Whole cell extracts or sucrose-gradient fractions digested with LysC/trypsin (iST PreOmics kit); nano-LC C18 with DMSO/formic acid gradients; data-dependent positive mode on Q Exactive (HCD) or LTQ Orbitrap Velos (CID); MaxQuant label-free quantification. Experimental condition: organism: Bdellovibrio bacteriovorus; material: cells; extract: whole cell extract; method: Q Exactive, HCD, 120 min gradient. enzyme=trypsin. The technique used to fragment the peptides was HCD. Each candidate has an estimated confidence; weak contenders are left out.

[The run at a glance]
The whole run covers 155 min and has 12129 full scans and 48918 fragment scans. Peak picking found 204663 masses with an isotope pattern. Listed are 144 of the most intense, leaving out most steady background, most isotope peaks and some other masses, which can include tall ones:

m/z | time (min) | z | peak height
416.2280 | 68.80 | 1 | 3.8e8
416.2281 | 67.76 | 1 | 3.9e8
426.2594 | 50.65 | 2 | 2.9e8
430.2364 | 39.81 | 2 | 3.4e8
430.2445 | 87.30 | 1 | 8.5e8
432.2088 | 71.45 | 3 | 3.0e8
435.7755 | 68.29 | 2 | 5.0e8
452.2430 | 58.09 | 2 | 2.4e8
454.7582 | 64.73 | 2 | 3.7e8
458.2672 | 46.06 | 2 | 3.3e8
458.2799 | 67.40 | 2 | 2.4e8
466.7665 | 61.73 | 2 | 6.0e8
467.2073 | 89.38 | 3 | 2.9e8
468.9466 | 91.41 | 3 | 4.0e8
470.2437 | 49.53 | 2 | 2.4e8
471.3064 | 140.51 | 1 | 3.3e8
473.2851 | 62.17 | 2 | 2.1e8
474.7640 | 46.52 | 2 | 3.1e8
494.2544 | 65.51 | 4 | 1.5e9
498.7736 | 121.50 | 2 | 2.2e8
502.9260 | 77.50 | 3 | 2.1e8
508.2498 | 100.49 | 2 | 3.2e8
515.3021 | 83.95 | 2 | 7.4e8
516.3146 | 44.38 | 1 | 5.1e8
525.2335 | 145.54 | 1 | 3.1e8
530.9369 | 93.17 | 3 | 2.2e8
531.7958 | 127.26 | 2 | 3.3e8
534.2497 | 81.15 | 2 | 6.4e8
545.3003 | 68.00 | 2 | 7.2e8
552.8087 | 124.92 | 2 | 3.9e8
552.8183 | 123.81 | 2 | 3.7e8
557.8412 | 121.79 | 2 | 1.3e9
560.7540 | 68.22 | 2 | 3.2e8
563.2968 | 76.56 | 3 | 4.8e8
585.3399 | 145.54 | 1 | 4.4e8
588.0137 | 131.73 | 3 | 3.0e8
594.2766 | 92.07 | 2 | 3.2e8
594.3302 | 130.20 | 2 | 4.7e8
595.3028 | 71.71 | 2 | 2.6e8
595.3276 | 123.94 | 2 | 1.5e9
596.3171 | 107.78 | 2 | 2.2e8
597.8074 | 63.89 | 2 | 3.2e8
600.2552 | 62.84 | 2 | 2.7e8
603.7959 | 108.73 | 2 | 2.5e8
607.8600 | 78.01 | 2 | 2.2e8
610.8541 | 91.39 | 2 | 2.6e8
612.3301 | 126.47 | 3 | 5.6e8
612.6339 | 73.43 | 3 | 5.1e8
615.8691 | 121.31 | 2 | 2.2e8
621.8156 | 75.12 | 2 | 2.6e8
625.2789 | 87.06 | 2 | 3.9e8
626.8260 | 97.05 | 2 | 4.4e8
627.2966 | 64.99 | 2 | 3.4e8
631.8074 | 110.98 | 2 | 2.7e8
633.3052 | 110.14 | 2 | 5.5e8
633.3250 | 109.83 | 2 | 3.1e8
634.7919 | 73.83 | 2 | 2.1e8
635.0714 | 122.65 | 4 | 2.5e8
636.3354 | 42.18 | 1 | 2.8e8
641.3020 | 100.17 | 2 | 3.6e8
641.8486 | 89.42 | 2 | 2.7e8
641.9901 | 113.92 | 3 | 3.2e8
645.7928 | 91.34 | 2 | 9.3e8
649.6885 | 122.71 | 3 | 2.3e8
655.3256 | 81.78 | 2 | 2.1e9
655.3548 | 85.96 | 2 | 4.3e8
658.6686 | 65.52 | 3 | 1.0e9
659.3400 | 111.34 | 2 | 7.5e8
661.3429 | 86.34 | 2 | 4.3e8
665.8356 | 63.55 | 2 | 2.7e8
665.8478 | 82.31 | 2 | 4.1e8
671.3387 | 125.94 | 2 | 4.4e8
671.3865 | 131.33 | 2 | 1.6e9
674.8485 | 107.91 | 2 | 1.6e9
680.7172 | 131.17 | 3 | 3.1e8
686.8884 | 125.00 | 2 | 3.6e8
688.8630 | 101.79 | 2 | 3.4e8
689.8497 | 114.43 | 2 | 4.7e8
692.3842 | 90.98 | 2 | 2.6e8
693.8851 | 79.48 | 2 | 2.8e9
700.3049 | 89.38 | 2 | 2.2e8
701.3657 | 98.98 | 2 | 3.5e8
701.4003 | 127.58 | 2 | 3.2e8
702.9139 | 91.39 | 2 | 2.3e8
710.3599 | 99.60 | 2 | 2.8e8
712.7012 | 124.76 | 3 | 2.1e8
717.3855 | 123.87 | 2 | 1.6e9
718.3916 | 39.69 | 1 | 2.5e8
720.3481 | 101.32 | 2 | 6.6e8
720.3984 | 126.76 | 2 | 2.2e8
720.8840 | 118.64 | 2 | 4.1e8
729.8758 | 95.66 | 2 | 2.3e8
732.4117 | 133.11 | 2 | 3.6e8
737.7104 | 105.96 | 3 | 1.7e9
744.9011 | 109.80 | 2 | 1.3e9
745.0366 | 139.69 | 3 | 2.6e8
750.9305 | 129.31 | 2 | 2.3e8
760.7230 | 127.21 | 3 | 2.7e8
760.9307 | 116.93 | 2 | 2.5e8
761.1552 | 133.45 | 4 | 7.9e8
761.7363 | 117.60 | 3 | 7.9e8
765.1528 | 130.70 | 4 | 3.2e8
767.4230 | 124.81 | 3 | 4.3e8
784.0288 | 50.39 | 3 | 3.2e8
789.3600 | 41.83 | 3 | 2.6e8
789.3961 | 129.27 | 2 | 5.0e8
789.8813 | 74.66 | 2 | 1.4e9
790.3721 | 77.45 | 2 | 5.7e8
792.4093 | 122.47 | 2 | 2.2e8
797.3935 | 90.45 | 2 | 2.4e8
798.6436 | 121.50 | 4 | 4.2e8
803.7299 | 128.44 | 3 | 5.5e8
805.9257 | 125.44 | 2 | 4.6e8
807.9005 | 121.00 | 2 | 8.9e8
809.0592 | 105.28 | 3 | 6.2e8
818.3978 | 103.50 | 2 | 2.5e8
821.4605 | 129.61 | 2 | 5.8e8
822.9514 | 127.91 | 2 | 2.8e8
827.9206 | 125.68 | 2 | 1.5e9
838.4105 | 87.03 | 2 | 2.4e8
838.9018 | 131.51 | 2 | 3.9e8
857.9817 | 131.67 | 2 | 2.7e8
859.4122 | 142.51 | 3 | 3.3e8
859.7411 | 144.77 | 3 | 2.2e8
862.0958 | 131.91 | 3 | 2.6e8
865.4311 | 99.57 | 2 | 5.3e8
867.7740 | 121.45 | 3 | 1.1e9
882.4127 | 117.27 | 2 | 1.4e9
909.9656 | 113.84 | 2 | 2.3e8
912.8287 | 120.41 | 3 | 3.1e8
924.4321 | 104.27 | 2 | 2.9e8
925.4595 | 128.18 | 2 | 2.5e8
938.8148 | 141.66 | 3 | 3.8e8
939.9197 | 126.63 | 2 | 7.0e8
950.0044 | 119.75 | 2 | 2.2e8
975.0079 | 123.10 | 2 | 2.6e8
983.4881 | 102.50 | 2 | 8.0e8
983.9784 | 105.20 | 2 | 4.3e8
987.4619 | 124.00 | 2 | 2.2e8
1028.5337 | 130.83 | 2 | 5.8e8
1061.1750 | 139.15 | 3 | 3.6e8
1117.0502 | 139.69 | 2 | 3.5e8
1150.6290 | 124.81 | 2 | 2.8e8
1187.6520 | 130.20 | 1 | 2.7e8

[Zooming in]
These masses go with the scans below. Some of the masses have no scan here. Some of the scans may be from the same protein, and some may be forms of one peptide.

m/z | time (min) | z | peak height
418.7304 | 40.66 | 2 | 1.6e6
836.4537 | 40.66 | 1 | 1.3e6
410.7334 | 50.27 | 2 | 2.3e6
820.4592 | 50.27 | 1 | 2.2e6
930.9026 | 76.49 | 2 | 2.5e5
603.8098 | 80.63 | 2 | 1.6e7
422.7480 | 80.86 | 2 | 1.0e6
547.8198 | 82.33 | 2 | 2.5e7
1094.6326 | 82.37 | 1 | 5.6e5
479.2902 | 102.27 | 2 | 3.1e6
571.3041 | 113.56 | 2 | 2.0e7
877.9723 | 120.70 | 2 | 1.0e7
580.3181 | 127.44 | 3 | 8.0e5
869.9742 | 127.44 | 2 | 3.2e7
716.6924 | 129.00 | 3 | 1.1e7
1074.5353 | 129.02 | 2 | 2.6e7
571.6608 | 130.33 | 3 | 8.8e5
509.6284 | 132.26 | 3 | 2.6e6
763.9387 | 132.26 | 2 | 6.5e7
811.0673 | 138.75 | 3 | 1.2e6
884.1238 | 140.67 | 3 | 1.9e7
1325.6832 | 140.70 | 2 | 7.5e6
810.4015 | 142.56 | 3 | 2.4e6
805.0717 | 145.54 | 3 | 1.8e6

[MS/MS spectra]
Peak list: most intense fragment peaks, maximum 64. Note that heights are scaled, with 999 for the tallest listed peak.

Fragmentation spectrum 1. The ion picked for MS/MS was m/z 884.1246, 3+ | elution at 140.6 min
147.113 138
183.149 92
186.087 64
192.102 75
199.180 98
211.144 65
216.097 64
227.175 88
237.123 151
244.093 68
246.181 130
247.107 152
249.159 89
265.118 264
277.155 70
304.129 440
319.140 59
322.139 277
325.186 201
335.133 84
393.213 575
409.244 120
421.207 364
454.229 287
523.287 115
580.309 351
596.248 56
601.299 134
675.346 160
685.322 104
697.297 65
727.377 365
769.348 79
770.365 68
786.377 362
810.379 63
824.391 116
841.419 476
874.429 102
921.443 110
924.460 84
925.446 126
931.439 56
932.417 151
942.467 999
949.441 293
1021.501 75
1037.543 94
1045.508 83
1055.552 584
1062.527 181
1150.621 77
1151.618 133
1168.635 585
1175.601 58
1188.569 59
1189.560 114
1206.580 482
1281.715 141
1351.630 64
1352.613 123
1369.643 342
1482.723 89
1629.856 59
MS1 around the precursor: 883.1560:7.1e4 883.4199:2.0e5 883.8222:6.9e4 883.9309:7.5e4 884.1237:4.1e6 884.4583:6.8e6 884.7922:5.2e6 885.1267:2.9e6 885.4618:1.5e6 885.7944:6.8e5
Best candidate: YTGVPLNEFGQYILLTNFGNYVK
ID confidence: 99%
Competing matches: none close
From: AMP nucleosidase (amn, Q6MNL5)
Labelled peaks: 147.113 = y1, 183.149 = int PL-28, 186.087 = int GQ, 199.180 = int IL-28, 211.144 = int PL, 216.097 = int TN, 227.175 = int IL, 237.123 = a2, 244.093 = int NE, 246.181 = y2, 247.107 = b2-18, 249.159 = int YI-28, 265.118 = b2, 277.155 = int YI, 304.129 = b3-18, 319.140 = int NFG, 322.139 = b3, 325.186 = int PLN, 335.133 = int GNY, 393.213 = a4, 409.244 = y3, 421.207 = b4, 454.229 = int PLNE, 523.287 = y4, 580.309 = y5, 601.299 = int PLNEF, 727.377 = y6, 824.391 = y7-17, 841.419 = y7, 874.429 = b8, 924.460 = y8-18, 925.446 = y8-17, 942.467 = y8, 1021.501 = b9, 1037.543 = y9-18, 1055.552 = y9, 1150.621 = y10-18, 1151.618 = y10-17, 1168.635 = y10, 1188.569 = b11-18, 1189.560 = b11-17, 1206.580 = b11, 1281.715 = y11, 1351.630 = b12-18, 1352.613 = b12-17, 1369.643 = b12, 1482.723 = b13, 1629.856 = y14

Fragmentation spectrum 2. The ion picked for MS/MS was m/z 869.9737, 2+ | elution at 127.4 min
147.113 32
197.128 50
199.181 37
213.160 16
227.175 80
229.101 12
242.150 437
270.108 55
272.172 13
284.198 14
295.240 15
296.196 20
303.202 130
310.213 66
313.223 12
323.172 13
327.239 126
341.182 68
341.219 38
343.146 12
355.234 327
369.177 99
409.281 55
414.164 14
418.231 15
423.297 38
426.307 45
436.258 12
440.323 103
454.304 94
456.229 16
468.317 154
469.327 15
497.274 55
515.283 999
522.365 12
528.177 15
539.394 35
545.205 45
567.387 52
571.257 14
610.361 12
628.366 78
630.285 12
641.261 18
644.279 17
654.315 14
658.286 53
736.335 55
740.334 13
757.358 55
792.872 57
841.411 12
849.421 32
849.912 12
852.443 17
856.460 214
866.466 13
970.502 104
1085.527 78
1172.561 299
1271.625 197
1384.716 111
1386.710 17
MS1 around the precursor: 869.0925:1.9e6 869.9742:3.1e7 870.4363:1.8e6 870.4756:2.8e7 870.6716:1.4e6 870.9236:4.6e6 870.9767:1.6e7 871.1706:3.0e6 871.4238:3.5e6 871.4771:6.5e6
Best candidate: GALLLVSDNPMIPDGVK
ID confidence: 99%
Competing matches: none close
From: AMP nucleosidase (amn, Q6MNL5)
Labelled peaks: 147.113 = y1, 199.181 = int LL-28, 213.160 = int LV, 227.175 = int LL, 229.101 = int PM, 242.150 = b3, 270.108 = int PDG, 303.202 = y3, 327.239 = a4, 355.234 = b4, 369.177 = int PDGV, 414.164 = int SDNP, 418.231 = y4, 440.323 = a5, 456.229 = int NPMI, 468.317 = b5, 497.274 = y5-18, 515.283 = y5, 539.394 = a6, 567.387 = b6, 610.361 = y6-18, 628.366 = y6, 856.460 = y8, 866.466 = b9-17, 970.502 = y9, 1085.527 = y10, 1172.561 = y11, 1271.625 = y12, 1384.716 = y13

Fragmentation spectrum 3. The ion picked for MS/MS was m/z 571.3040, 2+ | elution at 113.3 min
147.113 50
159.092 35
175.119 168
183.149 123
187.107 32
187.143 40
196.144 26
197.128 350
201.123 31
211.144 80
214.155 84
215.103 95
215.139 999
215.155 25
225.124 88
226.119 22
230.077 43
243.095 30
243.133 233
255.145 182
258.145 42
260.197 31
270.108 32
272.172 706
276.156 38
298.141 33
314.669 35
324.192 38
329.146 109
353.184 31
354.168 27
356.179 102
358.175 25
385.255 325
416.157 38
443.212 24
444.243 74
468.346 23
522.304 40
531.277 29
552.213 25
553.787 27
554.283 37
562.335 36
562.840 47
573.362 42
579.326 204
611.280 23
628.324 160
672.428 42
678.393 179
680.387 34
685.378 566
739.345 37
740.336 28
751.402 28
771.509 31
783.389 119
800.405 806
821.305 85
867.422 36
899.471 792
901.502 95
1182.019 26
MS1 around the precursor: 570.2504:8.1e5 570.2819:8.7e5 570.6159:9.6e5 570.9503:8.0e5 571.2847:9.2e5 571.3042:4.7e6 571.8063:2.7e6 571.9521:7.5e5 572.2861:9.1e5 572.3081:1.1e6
Best candidate: EIVDNWLPR
ID confidence: 99%
Competing matches: none close
From: AMP nucleosidase (amn, Q6MNL5)
Labelled peaks: 159.092 = W immonium, 175.119 = y1, 183.149 = int LP-28, 187.107 = int VD-28, 211.144 = int LP, 215.103 = int VD, 215.139 = a2, 225.124 = b2-18, 230.077 = int DN, 243.133 = b2, 255.145 = y2-17, 272.172 = y2, 324.192 = b3-18, 329.146 = int VDN, 385.255 = y3, 416.157 = int DNW, 685.378 = y5, 739.345 = b6-18, 800.405 = y6, 899.471 = y7

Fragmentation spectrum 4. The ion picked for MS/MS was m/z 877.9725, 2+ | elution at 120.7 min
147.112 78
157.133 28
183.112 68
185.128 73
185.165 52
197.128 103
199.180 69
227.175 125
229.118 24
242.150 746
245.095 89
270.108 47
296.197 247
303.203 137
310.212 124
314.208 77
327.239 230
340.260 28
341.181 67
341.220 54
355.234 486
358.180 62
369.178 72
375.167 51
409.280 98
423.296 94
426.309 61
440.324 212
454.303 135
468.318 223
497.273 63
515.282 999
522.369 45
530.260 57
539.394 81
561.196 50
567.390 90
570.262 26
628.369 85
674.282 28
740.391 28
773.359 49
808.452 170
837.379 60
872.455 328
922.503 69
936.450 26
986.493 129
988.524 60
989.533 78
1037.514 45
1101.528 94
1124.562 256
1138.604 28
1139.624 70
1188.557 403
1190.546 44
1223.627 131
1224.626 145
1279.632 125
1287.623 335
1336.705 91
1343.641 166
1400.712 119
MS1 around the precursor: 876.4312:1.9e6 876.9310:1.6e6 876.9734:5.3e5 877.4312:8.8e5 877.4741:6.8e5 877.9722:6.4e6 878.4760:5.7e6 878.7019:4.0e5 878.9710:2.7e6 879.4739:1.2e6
Against scan 2, this peptide measures about 16.00 Da heavier. Recurring here: scan 2's b3, b4, b5, b6, y1, y3, y5 and y6. Shifted by that mass: scan 2's y8 to 872.455, y9 to 986.493, y10 to 1101.528, y11 to 1188.557, y12 to 1287.623.
Best candidate: GALLLVSDNPM[Oxidation]IPDGVK
ID confidence: 99%
Competing matches: none close
From: AMP nucleosidase (amn, Q6MNL5)
Labelled peaks: 147.112 = y1, 157.133 = int AL-28, 185.128 = int AL, 199.180 = int LL-28, 227.175 = int LL, 242.150 = b3, 245.095 = int PM[Oxidation], 270.108 = int PDG, 303.203 = y3, 327.239 = a4, 340.260 = int LLL, 355.234 = b4, 358.180 = int PM[Oxidation]I, 369.178 = int PDGV, 440.324 = a5, 468.318 = b5, 497.273 = y5-18, 515.282 = y5, 539.394 = a6, 567.390 = b6, 570.262 = int PM[Oxidation]IPD, 628.369 = y6, 808.452 = y8-64, 872.455 = y8, 922.503 = y9-64, 986.493 = y9, 1101.528 = y10, 1124.562 = y11-64, 1188.557 = y11, 1223.627 = b12-17, 1224.626 = b12-17 iso1, 1287.623 = y12, 1336.705 = y13-64, 1400.712 = y13

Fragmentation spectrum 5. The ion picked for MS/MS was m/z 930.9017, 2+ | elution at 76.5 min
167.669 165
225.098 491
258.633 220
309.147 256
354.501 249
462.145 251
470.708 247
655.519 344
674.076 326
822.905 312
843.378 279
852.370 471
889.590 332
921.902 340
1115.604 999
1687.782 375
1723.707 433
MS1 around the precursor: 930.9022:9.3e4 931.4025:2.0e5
Best candidate: HSC[Carbamidomethyl]DYWTGTVYTTNR
ID confidence: 60%
Competing matches: none close
From: AMP nucleosidase (amn, Q6MNL5), if the peptide is right
Labelled peaks: 225.098 = b2, 921.902 = prec-18^2, 1723.707 = y14

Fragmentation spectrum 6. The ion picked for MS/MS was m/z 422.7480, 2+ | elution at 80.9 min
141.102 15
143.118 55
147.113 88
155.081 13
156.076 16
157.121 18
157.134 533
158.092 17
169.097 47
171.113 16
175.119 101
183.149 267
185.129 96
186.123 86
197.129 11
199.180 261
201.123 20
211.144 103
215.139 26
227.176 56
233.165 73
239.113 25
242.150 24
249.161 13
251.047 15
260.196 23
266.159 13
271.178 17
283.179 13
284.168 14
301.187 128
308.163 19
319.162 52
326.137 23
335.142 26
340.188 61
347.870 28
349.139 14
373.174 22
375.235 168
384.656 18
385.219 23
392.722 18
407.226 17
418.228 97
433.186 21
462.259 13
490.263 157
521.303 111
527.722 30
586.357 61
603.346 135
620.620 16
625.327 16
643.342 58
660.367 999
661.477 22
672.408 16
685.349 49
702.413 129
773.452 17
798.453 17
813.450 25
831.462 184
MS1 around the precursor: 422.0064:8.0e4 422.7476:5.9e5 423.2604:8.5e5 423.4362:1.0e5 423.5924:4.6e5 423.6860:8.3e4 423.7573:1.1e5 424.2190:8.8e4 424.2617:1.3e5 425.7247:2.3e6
Best candidate: AIGIDSLR
ID confidence: 99%
Competing matches: none close
From: AMP nucleosidase (amn, Q6MNL5)
Labelled peaks: 143.118 = int IG-28, 157.134 = a2, 158.092 = y1-17, 171.113 = int IG, 175.119 = y1, 185.129 = b2, 201.123 = int SL, 242.150 = b3, 271.178 = y2-17, 373.174 = int GIDS, 375.235 = y3, 490.263 = y4, 603.346 = y5, 643.342 = y6-17, 660.367 = y6, 773.452 = y7

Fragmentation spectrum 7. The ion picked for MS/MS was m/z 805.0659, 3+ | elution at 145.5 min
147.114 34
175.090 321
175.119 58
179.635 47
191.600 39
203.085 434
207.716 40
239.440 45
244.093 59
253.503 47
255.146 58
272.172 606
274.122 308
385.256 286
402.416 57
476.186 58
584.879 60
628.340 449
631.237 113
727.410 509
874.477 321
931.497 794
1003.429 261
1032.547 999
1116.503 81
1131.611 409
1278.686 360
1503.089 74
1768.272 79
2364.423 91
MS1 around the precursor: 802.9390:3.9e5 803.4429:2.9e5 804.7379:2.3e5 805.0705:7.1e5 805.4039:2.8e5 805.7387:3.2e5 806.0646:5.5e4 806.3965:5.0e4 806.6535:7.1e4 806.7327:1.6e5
Best candidate: AMAVDMETATIFVTGFVNEIPR selected as M+1
ID confidence: 90%
Competing matches: none close
From: AMP nucleosidase (amn, Q6MNL5)
Labelled peaks: 175.090 = a2, 175.119 = y1, 203.085 = b2, 244.093 = int NE, 255.146 = y2-17, 272.172 = y2, 274.122 = b3, 385.256 = y3, 628.340 = y5, 727.410 = y6, 874.477 = y7, 931.497 = y8, 1003.429 = b10-18, 1032.547 = y9, 1116.503 = b11-18, 1131.611 = y10, 1278.686 = y11

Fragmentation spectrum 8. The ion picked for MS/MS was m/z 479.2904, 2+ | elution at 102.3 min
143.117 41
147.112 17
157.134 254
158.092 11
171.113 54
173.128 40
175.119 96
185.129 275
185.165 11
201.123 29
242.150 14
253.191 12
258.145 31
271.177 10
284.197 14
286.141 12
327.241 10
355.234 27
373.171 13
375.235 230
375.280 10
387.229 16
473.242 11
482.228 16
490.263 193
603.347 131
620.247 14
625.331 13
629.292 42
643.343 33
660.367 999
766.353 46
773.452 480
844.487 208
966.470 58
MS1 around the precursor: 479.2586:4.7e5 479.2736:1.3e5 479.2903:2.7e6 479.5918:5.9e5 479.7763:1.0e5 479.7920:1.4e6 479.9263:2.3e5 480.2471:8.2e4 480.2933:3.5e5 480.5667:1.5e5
Compared with scan 6, the neutral mass is about 113.08 Da heavier. The peaks in common include that scan's y1, y3, y4, y5, y6 and y7. Shifted by that mass: that scan's b3 to 355.234 (b4 here).
Best candidate: LAIGIDSLR
ID confidence: 99%
Competing matches: none close
From: AMP nucleosidase (amn, Q6MNL5)
Labelled peaks: 143.117 = int IG-28, 157.134 = a2, 158.092 = y1-17, 171.113 = int IG, 173.128 = int SL-28, 175.119 = y1, 185.129 = b2, 201.123 = int SL, 242.150 = int AIG, 271.177 = y2-17, 284.197 = int IGI, 286.141 = int GID, 327.241 = a4, 355.234 = b4, 373.171 = int GIDS, 375.235 = y3, 387.229 = y7^2, 490.263 = y4, 603.347 = y5, 643.343 = y6-17, 660.367 = y6, 773.452 = y7, 844.487 = y8

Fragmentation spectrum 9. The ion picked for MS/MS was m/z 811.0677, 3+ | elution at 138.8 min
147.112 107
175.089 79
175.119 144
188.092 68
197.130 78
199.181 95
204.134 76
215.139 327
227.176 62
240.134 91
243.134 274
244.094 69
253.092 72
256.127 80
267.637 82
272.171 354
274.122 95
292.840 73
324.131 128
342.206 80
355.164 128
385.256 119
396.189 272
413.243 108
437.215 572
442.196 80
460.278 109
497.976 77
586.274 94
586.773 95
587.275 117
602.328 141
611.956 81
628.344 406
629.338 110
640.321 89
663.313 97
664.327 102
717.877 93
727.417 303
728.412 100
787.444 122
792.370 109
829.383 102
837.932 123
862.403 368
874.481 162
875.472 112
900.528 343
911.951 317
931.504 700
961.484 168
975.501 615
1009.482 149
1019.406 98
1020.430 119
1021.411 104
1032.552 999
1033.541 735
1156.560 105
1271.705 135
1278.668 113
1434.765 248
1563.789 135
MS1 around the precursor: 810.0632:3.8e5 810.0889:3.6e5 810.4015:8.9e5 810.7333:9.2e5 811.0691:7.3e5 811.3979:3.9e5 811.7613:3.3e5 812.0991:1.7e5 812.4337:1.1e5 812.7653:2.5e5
Best candidate: AMAVDM[Oxidation]ETATIFVTGFVNEIPR selected as M+3
ID confidence: 85%
Competing matches: none close
From: AMP nucleosidase (amn, Q6MNL5)
Labelled peaks: 175.089 = a2, 175.119 = y1, 272.171 = y2, 274.122 = b3, 385.256 = y3, 628.344 = y5, 727.417 = y6, 874.481 = y7, 931.504 = y8, 1019.406 = b10-18, 1032.552 = y9, 1278.668 = y11

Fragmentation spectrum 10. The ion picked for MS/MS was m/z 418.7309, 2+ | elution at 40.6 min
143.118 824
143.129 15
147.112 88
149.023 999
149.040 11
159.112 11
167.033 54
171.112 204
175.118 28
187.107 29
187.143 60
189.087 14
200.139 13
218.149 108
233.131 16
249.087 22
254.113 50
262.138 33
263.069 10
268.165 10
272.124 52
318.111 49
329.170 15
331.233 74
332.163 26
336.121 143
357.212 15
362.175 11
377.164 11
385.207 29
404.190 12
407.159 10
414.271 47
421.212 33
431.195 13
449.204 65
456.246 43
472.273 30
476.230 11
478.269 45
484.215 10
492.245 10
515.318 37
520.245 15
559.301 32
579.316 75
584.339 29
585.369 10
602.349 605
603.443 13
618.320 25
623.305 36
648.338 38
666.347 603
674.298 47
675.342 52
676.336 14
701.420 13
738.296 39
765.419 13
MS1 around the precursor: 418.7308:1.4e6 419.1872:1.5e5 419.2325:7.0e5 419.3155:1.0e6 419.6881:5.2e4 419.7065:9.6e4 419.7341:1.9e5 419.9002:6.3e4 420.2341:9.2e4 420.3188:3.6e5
Best candidate: AVSTM[Oxidation]IAK
ID confidence: 99%
Competing matches: none close
From: AMP nucleosidase (amn, Q6MNL5)
Labelled peaks: 143.118 = a2, 147.112 = y1, 159.112 = int VS-28, 171.112 = b2, 187.107 = int VS, 189.087 = int ST, 200.139 = y2-18, 218.149 = y2, 249.087 = int TM[Oxidation], 318.111 = int STM[Oxidation]-18, 331.233 = y3, 332.163 = int M[Oxidation]IA, 336.121 = int STM[Oxidation], 362.175 = int TM[Oxidation]I, 414.271 = y4-64, 449.204 = int STM[Oxidation]I, 478.269 = y4, 515.318 = y5-64, 579.316 = y5, 602.349 = y6-64, 648.338 = y6-18, 666.347 = y6, 701.420 = y7-64, 765.419 = y7

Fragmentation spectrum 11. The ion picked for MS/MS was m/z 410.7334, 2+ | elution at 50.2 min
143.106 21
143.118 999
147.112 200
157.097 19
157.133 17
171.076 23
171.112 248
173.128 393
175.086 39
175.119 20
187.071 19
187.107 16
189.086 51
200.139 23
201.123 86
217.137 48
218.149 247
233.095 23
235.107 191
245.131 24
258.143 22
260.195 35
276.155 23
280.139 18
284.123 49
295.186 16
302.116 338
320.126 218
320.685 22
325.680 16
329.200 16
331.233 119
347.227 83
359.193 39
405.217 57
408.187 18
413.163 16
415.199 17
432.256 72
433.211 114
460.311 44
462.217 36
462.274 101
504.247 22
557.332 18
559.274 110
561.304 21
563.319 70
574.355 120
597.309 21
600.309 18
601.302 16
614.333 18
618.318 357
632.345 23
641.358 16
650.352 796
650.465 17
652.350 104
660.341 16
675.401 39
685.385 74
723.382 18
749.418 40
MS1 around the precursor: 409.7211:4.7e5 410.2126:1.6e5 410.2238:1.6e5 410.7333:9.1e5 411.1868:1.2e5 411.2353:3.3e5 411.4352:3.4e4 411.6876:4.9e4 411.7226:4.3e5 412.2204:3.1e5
Relative to scan 10, the neutral mass is about 16.00 Da lighter. Shared peaks include scan 10's b2, y1, y2 and y3. Shifted by that mass: that scan's y4 to 462.274, y5 to 563.319, y6 to 650.352, y7 to 749.418.
Best candidate: AVSTMIAK
ID confidence: 99%
Competing matches: none close
From: AMP nucleosidase (amn, Q6MNL5)
Labelled peaks: 143.118 = a2, 147.112 = y1, 171.076 = int ST-18, 171.112 = b2, 187.107 = int VS, 189.086 = int ST, 200.139 = y2-18, 201.123 = y2-17, 217.137 = int MI-28, 218.149 = y2, 233.095 = int TM, 245.131 = int MI, 258.143 = b3, 302.116 = int STM-18, 320.126 = int STM, 325.680 = y6^2, 331.233 = y3, 359.193 = b4, 433.211 = int STMI, 462.274 = y4, 563.319 = y5, 632.345 = y6-18, 650.352 = y6, 749.418 = y7

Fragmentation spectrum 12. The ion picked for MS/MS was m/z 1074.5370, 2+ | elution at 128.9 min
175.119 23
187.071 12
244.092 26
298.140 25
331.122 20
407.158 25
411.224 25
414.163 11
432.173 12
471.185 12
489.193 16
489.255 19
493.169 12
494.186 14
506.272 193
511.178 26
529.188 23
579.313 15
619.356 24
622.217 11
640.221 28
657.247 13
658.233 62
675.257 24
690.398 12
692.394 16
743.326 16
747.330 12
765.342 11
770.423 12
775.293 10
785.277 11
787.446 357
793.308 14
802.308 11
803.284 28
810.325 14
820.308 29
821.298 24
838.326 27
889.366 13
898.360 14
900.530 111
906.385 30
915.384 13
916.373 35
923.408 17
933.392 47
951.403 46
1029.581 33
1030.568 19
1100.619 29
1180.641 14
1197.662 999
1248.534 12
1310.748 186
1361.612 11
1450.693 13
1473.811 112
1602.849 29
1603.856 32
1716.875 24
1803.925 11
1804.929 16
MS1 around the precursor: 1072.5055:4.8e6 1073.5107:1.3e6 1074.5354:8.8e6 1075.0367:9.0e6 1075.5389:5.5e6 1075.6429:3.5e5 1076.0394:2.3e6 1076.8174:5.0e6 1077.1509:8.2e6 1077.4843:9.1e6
Best candidate: GEGTSNEYLPAEIPALPSFR
ID confidence: 99%
Competing matches: none close
From: AMP nucleosidase (amn, Q6MNL5)
Labelled peaks: 175.119 = y1, 187.071 = b2, 244.092 = b3, 298.140 = int PAE, 331.122 = int SNE, 407.158 = int NEY, 411.224 = int LPAE, 414.163 = b5-18, 432.173 = b5, 494.186 = int SNEY, 506.272 = y4, 529.188 = b6-17, 579.313 = int PAEIPA, 619.356 = y5, 657.247 = b7-18, 658.233 = b7-17, 675.257 = b7, 690.398 = y6, 770.423 = y7-17, 787.446 = y7, 810.325 = a8, 820.308 = b8-18, 821.298 = b8-17, 838.326 = b8, 900.530 = y8, 923.408 = a9, 933.392 = b9-18, 951.403 = b9, 1029.581 = y9, 1100.619 = y10, 1180.641 = y11-17, 1197.662 = y11, 1248.534 = b12, 1310.748 = y12, 1361.612 = b13, 1473.811 = y13, 1602.849 = y14, 1603.856 = y14 iso1, 1803.925 = y16, 1804.929 = y16 iso1

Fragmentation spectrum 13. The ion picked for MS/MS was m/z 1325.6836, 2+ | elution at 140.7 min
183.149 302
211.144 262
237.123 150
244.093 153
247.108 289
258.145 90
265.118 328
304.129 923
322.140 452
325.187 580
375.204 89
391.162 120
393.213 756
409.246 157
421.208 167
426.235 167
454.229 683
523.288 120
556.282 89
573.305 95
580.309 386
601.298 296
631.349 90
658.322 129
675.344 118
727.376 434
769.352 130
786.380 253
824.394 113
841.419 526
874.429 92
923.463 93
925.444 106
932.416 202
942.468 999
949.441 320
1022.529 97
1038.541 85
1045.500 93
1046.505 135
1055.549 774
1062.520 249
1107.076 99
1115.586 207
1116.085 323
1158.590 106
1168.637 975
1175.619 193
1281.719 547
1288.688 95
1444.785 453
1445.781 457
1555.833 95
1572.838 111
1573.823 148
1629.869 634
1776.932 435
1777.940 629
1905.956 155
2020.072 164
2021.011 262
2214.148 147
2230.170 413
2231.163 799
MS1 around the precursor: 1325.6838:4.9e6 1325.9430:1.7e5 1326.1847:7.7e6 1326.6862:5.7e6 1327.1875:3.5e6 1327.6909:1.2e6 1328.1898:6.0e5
Same neutral mass as scan 1, at another charge and at about the same time. Shared peaks include that scan's y5, y6, y7, y8, y9, y10, y11 and y14.
Best candidate: YTGVPLNEFGQYILLTNFGNYVK
ID confidence: 99%
Competing matches: none close
From: AMP nucleosidase (amn, Q6MNL5)
Labelled peaks: 183.149 = int PL-28, 211.144 = int PL, 237.123 = a2, 244.093 = int NE, 247.108 = b2-18, 258.145 = int TGV, 265.118 = b2, 304.129 = b3-18, 322.140 = b3, 325.187 = int PLN, 391.162 = int NEF, 393.213 = a4, 409.246 = y3, 421.208 = b4, 454.229 = int PLNE, 523.288 = y4, 580.309 = y5, 601.298 = int PLNEF, 631.349 = b6, 658.322 = int PLNEFG, 727.376 = y6, 824.394 = y7-17, 841.419 = y7, 874.429 = b8, 925.444 = y8-17, 942.468 = y8, 1055.549 = y9, 1107.076 = y19-17^2, 1115.586 = y19^2, 1116.085 = y19^2 iso1, 1168.637 = y10, 1281.719 = y11, 1444.785 = y12, 1445.781 = y12 iso1, 1572.838 = y13, 1629.869 = y14, 1776.932 = y15, 1777.940 = y15 iso1, 2230.170 = y19, 2231.163 = y19 iso1

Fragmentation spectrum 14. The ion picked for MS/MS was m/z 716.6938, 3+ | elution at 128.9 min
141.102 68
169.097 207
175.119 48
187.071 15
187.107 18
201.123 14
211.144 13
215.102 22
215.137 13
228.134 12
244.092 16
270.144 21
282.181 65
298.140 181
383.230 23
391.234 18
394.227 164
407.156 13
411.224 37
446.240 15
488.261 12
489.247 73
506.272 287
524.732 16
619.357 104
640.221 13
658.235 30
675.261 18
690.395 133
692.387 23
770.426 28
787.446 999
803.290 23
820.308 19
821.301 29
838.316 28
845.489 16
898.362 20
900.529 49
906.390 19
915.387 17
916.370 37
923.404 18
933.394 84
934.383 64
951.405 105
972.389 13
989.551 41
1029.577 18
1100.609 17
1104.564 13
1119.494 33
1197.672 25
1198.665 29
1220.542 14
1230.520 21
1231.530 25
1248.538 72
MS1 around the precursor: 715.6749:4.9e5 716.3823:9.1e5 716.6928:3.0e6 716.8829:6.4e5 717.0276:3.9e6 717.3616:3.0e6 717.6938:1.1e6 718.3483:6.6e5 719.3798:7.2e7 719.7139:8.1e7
The same neutral mass as scan 12, at another charge and at about the same time. Shared peaks include scan 12's y4, y5, y6, y7, y8, y9, y10 and y11.
Best candidate: GEGTSNEYLPAEIPALPSFR
ID confidence: 99%
Competing matches: none close
From: AMP nucleosidase (amn, Q6MNL5)
Labelled peaks: 141.102 = int PA-28, 169.097 = int PA, 175.119 = y1, 187.071 = b2, 211.144 = int LP, 244.092 = b3, 282.181 = int LPA, 298.140 = int PAE, 394.227 = y7^2, 407.156 = int NEY, 411.224 = int LPAE, 488.261 = y4-18, 489.247 = y4-17, 506.272 = y4, 619.357 = y5, 658.235 = b7-17, 675.261 = b7, 690.395 = y6, 770.426 = y7-17, 787.446 = y7, 820.308 = b8-18, 821.301 = b8-17, 838.316 = b8, 900.529 = y8, 933.394 = b9-18, 934.383 = b9-17, 951.405 = b9, 1029.577 = y9, 1100.609 = y10, 1119.494 = b11, 1197.672 = y11, 1198.665 = y11 iso1, 1220.542 = a12, 1230.520 = b12-18, 1231.530 = b12-18 iso1, 1248.538 = b12

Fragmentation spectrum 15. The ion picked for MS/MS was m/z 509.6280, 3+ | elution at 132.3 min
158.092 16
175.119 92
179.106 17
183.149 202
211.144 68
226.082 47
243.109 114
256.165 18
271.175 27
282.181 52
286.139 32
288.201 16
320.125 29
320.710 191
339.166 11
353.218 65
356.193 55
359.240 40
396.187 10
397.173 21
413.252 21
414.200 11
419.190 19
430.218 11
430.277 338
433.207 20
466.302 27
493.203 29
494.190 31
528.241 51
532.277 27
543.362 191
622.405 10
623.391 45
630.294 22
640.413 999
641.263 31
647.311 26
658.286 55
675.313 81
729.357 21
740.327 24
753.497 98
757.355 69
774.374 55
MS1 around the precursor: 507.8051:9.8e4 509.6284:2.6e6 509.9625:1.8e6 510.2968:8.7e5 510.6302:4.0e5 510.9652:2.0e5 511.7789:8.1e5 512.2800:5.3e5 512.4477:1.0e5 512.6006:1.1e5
Best candidate: NQLGDFVLPIAAIR
ID confidence: 99%
Competing matches: none close
From: AMP nucleosidase (amn, Q6MNL5)
Labelled peaks: 158.092 = y1-17, 175.119 = y1, 183.149 = int LP-28, 211.144 = int LP, 226.082 = b2-17, 243.109 = b2, 256.165 = int IAA, 271.175 = y2-17, 282.181 = int PIA, 286.139 = int LGD, 288.201 = y2, 320.125 = int GDF, 320.710 = y6^2, 339.166 = b3-17, 353.218 = int PIAA, 356.193 = b3, 359.240 = y3, 396.187 = b4-17, 413.252 = y4-17, 414.200 = int QLGD, 419.190 = int GDFV, 430.277 = y4, 433.207 = int LGDF, 466.302 = int PIAAI, 528.241 = b5, 543.362 = y5, 623.391 = y6-17, 640.413 = y6, 647.311 = a6, 658.286 = b6-17, 675.313 = b6, 753.497 = y7, 757.355 = b7-17, 774.374 = b7

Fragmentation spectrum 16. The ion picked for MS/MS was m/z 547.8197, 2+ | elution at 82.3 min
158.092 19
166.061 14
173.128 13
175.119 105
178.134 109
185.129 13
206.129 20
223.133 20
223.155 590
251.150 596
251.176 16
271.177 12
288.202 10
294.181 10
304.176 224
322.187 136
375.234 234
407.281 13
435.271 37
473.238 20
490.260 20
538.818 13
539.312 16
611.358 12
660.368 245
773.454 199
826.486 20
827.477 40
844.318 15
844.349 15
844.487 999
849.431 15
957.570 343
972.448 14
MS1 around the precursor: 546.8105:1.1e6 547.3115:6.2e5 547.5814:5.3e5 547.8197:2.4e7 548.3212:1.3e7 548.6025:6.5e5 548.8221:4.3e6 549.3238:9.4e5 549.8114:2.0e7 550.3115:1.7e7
Compared with scan 8, this peptide measures about 137.06 Da heavier. Shared peaks include scan 8's y1, y3, y4, y6, y7 and y8. Moved by the same mass: scan 8's b2 to 322.187 (b3 here).
Best candidate: HLAIGIDSLR
ID confidence: 99%
Competing matches: none close
From: AMP nucleosidase (amn, Q6MNL5)
Labelled peaks: 158.092 = y1-17, 175.119 = y1, 185.129 = int LA, 223.155 = a2, 251.150 = b2, 271.177 = y2-17, 288.202 = y2, 304.176 = b3-18, 322.187 = b3, 375.234 = y3, 435.271 = b4, 473.238 = y4-17, 490.260 = y4, 538.818 = prec-18^2, 660.368 = y6, 773.454 = y7, 826.486 = y8-18, 844.487 = y8, 957.570 = y9

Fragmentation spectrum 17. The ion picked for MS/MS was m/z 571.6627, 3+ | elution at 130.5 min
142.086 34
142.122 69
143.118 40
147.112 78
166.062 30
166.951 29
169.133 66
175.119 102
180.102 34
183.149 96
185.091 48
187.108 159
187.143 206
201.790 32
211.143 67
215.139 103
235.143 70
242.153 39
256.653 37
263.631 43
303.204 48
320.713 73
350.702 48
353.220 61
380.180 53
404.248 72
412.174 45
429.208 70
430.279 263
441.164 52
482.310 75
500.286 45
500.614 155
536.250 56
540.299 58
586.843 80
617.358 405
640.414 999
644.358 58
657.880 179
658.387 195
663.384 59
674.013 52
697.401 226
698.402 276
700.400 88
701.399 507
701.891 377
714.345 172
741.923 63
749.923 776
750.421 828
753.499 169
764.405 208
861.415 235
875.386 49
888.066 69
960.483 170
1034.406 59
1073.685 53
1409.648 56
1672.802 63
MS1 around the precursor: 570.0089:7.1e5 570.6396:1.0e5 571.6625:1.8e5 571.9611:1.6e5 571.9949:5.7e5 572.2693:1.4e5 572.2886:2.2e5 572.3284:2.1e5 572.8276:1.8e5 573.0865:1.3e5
Relative to scan 15, the neutral mass is about 186.10 Da heavier. The peaks in common include that scan's y1, y4, y6, y6^2 and y7. Moved by the same mass: scan 15's b2 to 429.208 (b3 here), b5 to 714.345 (b6 here), b6 to 861.415 (b7 here), b7 to 960.483 (b8 here).
Best candidate: K[Carboxymethyl]NQLGDFVLPIAAIR
ID confidence: 75%
Competing matches: none close
From: AMP nucleosidase (amn, Q6MNL5), if the peptide is right
Labelled peaks: 175.119 = y1, 320.713 = y6^2, 353.220 = int PIAA, 429.208 = b3, 430.279 = y4, 640.414 = y6, 698.402 = y13-17^2, 714.345 = b6, 753.499 = y7, 861.415 = b7, 960.483 = b8

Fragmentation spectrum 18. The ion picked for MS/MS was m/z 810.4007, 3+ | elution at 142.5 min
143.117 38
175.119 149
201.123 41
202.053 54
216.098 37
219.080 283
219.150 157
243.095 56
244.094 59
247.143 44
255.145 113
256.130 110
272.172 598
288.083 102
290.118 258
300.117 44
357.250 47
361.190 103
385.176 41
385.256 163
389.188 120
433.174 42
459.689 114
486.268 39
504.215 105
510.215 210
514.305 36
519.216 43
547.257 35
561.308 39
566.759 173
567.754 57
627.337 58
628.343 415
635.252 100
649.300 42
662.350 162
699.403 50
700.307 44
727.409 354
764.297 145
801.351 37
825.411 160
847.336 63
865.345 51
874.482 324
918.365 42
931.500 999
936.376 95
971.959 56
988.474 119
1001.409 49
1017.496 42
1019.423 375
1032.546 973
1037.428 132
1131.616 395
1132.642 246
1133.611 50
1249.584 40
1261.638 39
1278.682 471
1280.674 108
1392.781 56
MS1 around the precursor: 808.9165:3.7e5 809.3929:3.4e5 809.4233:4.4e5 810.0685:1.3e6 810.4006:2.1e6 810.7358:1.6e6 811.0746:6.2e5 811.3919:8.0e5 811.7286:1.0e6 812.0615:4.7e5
Best candidate: AM[Oxidation]AVDMETATIFVTGFVNEIPR selected as M+1
ID confidence: 99%
Competing matches: none close
From: AMP nucleosidase (amn, Q6MNL5)
Labelled peaks: 175.119 = y1, 201.123 = int VT, 216.098 = int NE-28, 219.080 = b2, 219.150 = int FV-28, 244.094 = int NE, 247.143 = int FV, 255.145 = y2-17, 272.172 = y2, 290.118 = b3, 361.190 = a4, 385.256 = y3, 389.188 = b4, 433.174 = int M[Oxidation]AVD, 504.215 = b5, 628.343 = y5, 635.252 = b6, 727.409 = y6, 764.297 = b7, 801.351 = b8-64, 847.336 = b8-18, 865.345 = b8, 874.482 = y7, 918.365 = b9-18, 931.500 = y8, 936.376 = b9, 1019.423 = b10-18, 1032.546 = y9, 1037.428 = b10, 1131.616 = y10, 1278.682 = y11

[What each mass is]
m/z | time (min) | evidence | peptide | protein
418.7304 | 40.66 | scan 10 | AVSTM[Oxidation]IAK | amn
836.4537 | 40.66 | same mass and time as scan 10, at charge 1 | AVSTM[Oxidation]IAK | amn
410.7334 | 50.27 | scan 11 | AVSTMIAK | amn
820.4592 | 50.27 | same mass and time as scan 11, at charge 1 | AVSTMIAK | amn
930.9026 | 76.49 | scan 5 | HSC[Carbamidomethyl]DYWTGTVYTTNR (uncertain) | amn, if the peptide is right
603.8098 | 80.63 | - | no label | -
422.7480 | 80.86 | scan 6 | AIGIDSLR | amn
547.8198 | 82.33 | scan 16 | HLAIGIDSLR | amn
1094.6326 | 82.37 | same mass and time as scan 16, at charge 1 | HLAIGIDSLR | amn
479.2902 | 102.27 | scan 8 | LAIGIDSLR | amn
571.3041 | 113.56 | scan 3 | EIVDNWLPR | amn
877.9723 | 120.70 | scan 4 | GALLLVSDNPM[Oxidation]IPDGVK | amn
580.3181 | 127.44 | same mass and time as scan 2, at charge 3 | GALLLVSDNPMIPDGVK | amn
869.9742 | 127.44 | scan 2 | GALLLVSDNPMIPDGVK | amn
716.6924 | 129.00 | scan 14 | GEGTSNEYLPAEIPALPSFR | amn
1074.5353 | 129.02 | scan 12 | GEGTSNEYLPAEIPALPSFR | amn
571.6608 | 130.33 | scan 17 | K[Carboxymethyl]NQLGDFVLPIAAIR (uncertain) | amn, if the peptide is right
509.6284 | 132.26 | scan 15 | NQLGDFVLPIAAIR | amn
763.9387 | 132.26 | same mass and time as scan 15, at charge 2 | NQLGDFVLPIAAIR | amn
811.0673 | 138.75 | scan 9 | AMAVDM[Oxidation]ETATIFVTGFVNEIPR selected as M+3 | amn
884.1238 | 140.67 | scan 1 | YTGVPLNEFGQYILLTNFGNYVK | amn
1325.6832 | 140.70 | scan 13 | YTGVPLNEFGQYILLTNFGNYVK | amn
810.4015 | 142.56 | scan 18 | AM[Oxidation]AVDMETATIFVTGFVNEIPR selected as M+1 | amn
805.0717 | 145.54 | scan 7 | AMAVDMETATIFVTGFVNEIPR selected as M+1 | amn

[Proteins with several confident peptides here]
- Scans 1, 2, 3, 4, 6, 7, 8, 9, 10, 11, 12, 13, 14, 15, 16 and 18: 10 peptides of AMP nucleosidase (amn, Q6MNL5). These scans cover residues 6-37, 102-135, 139-146, 179-217 and 233-242 of its 257 residues. Scans 5 and 17 may belong here too.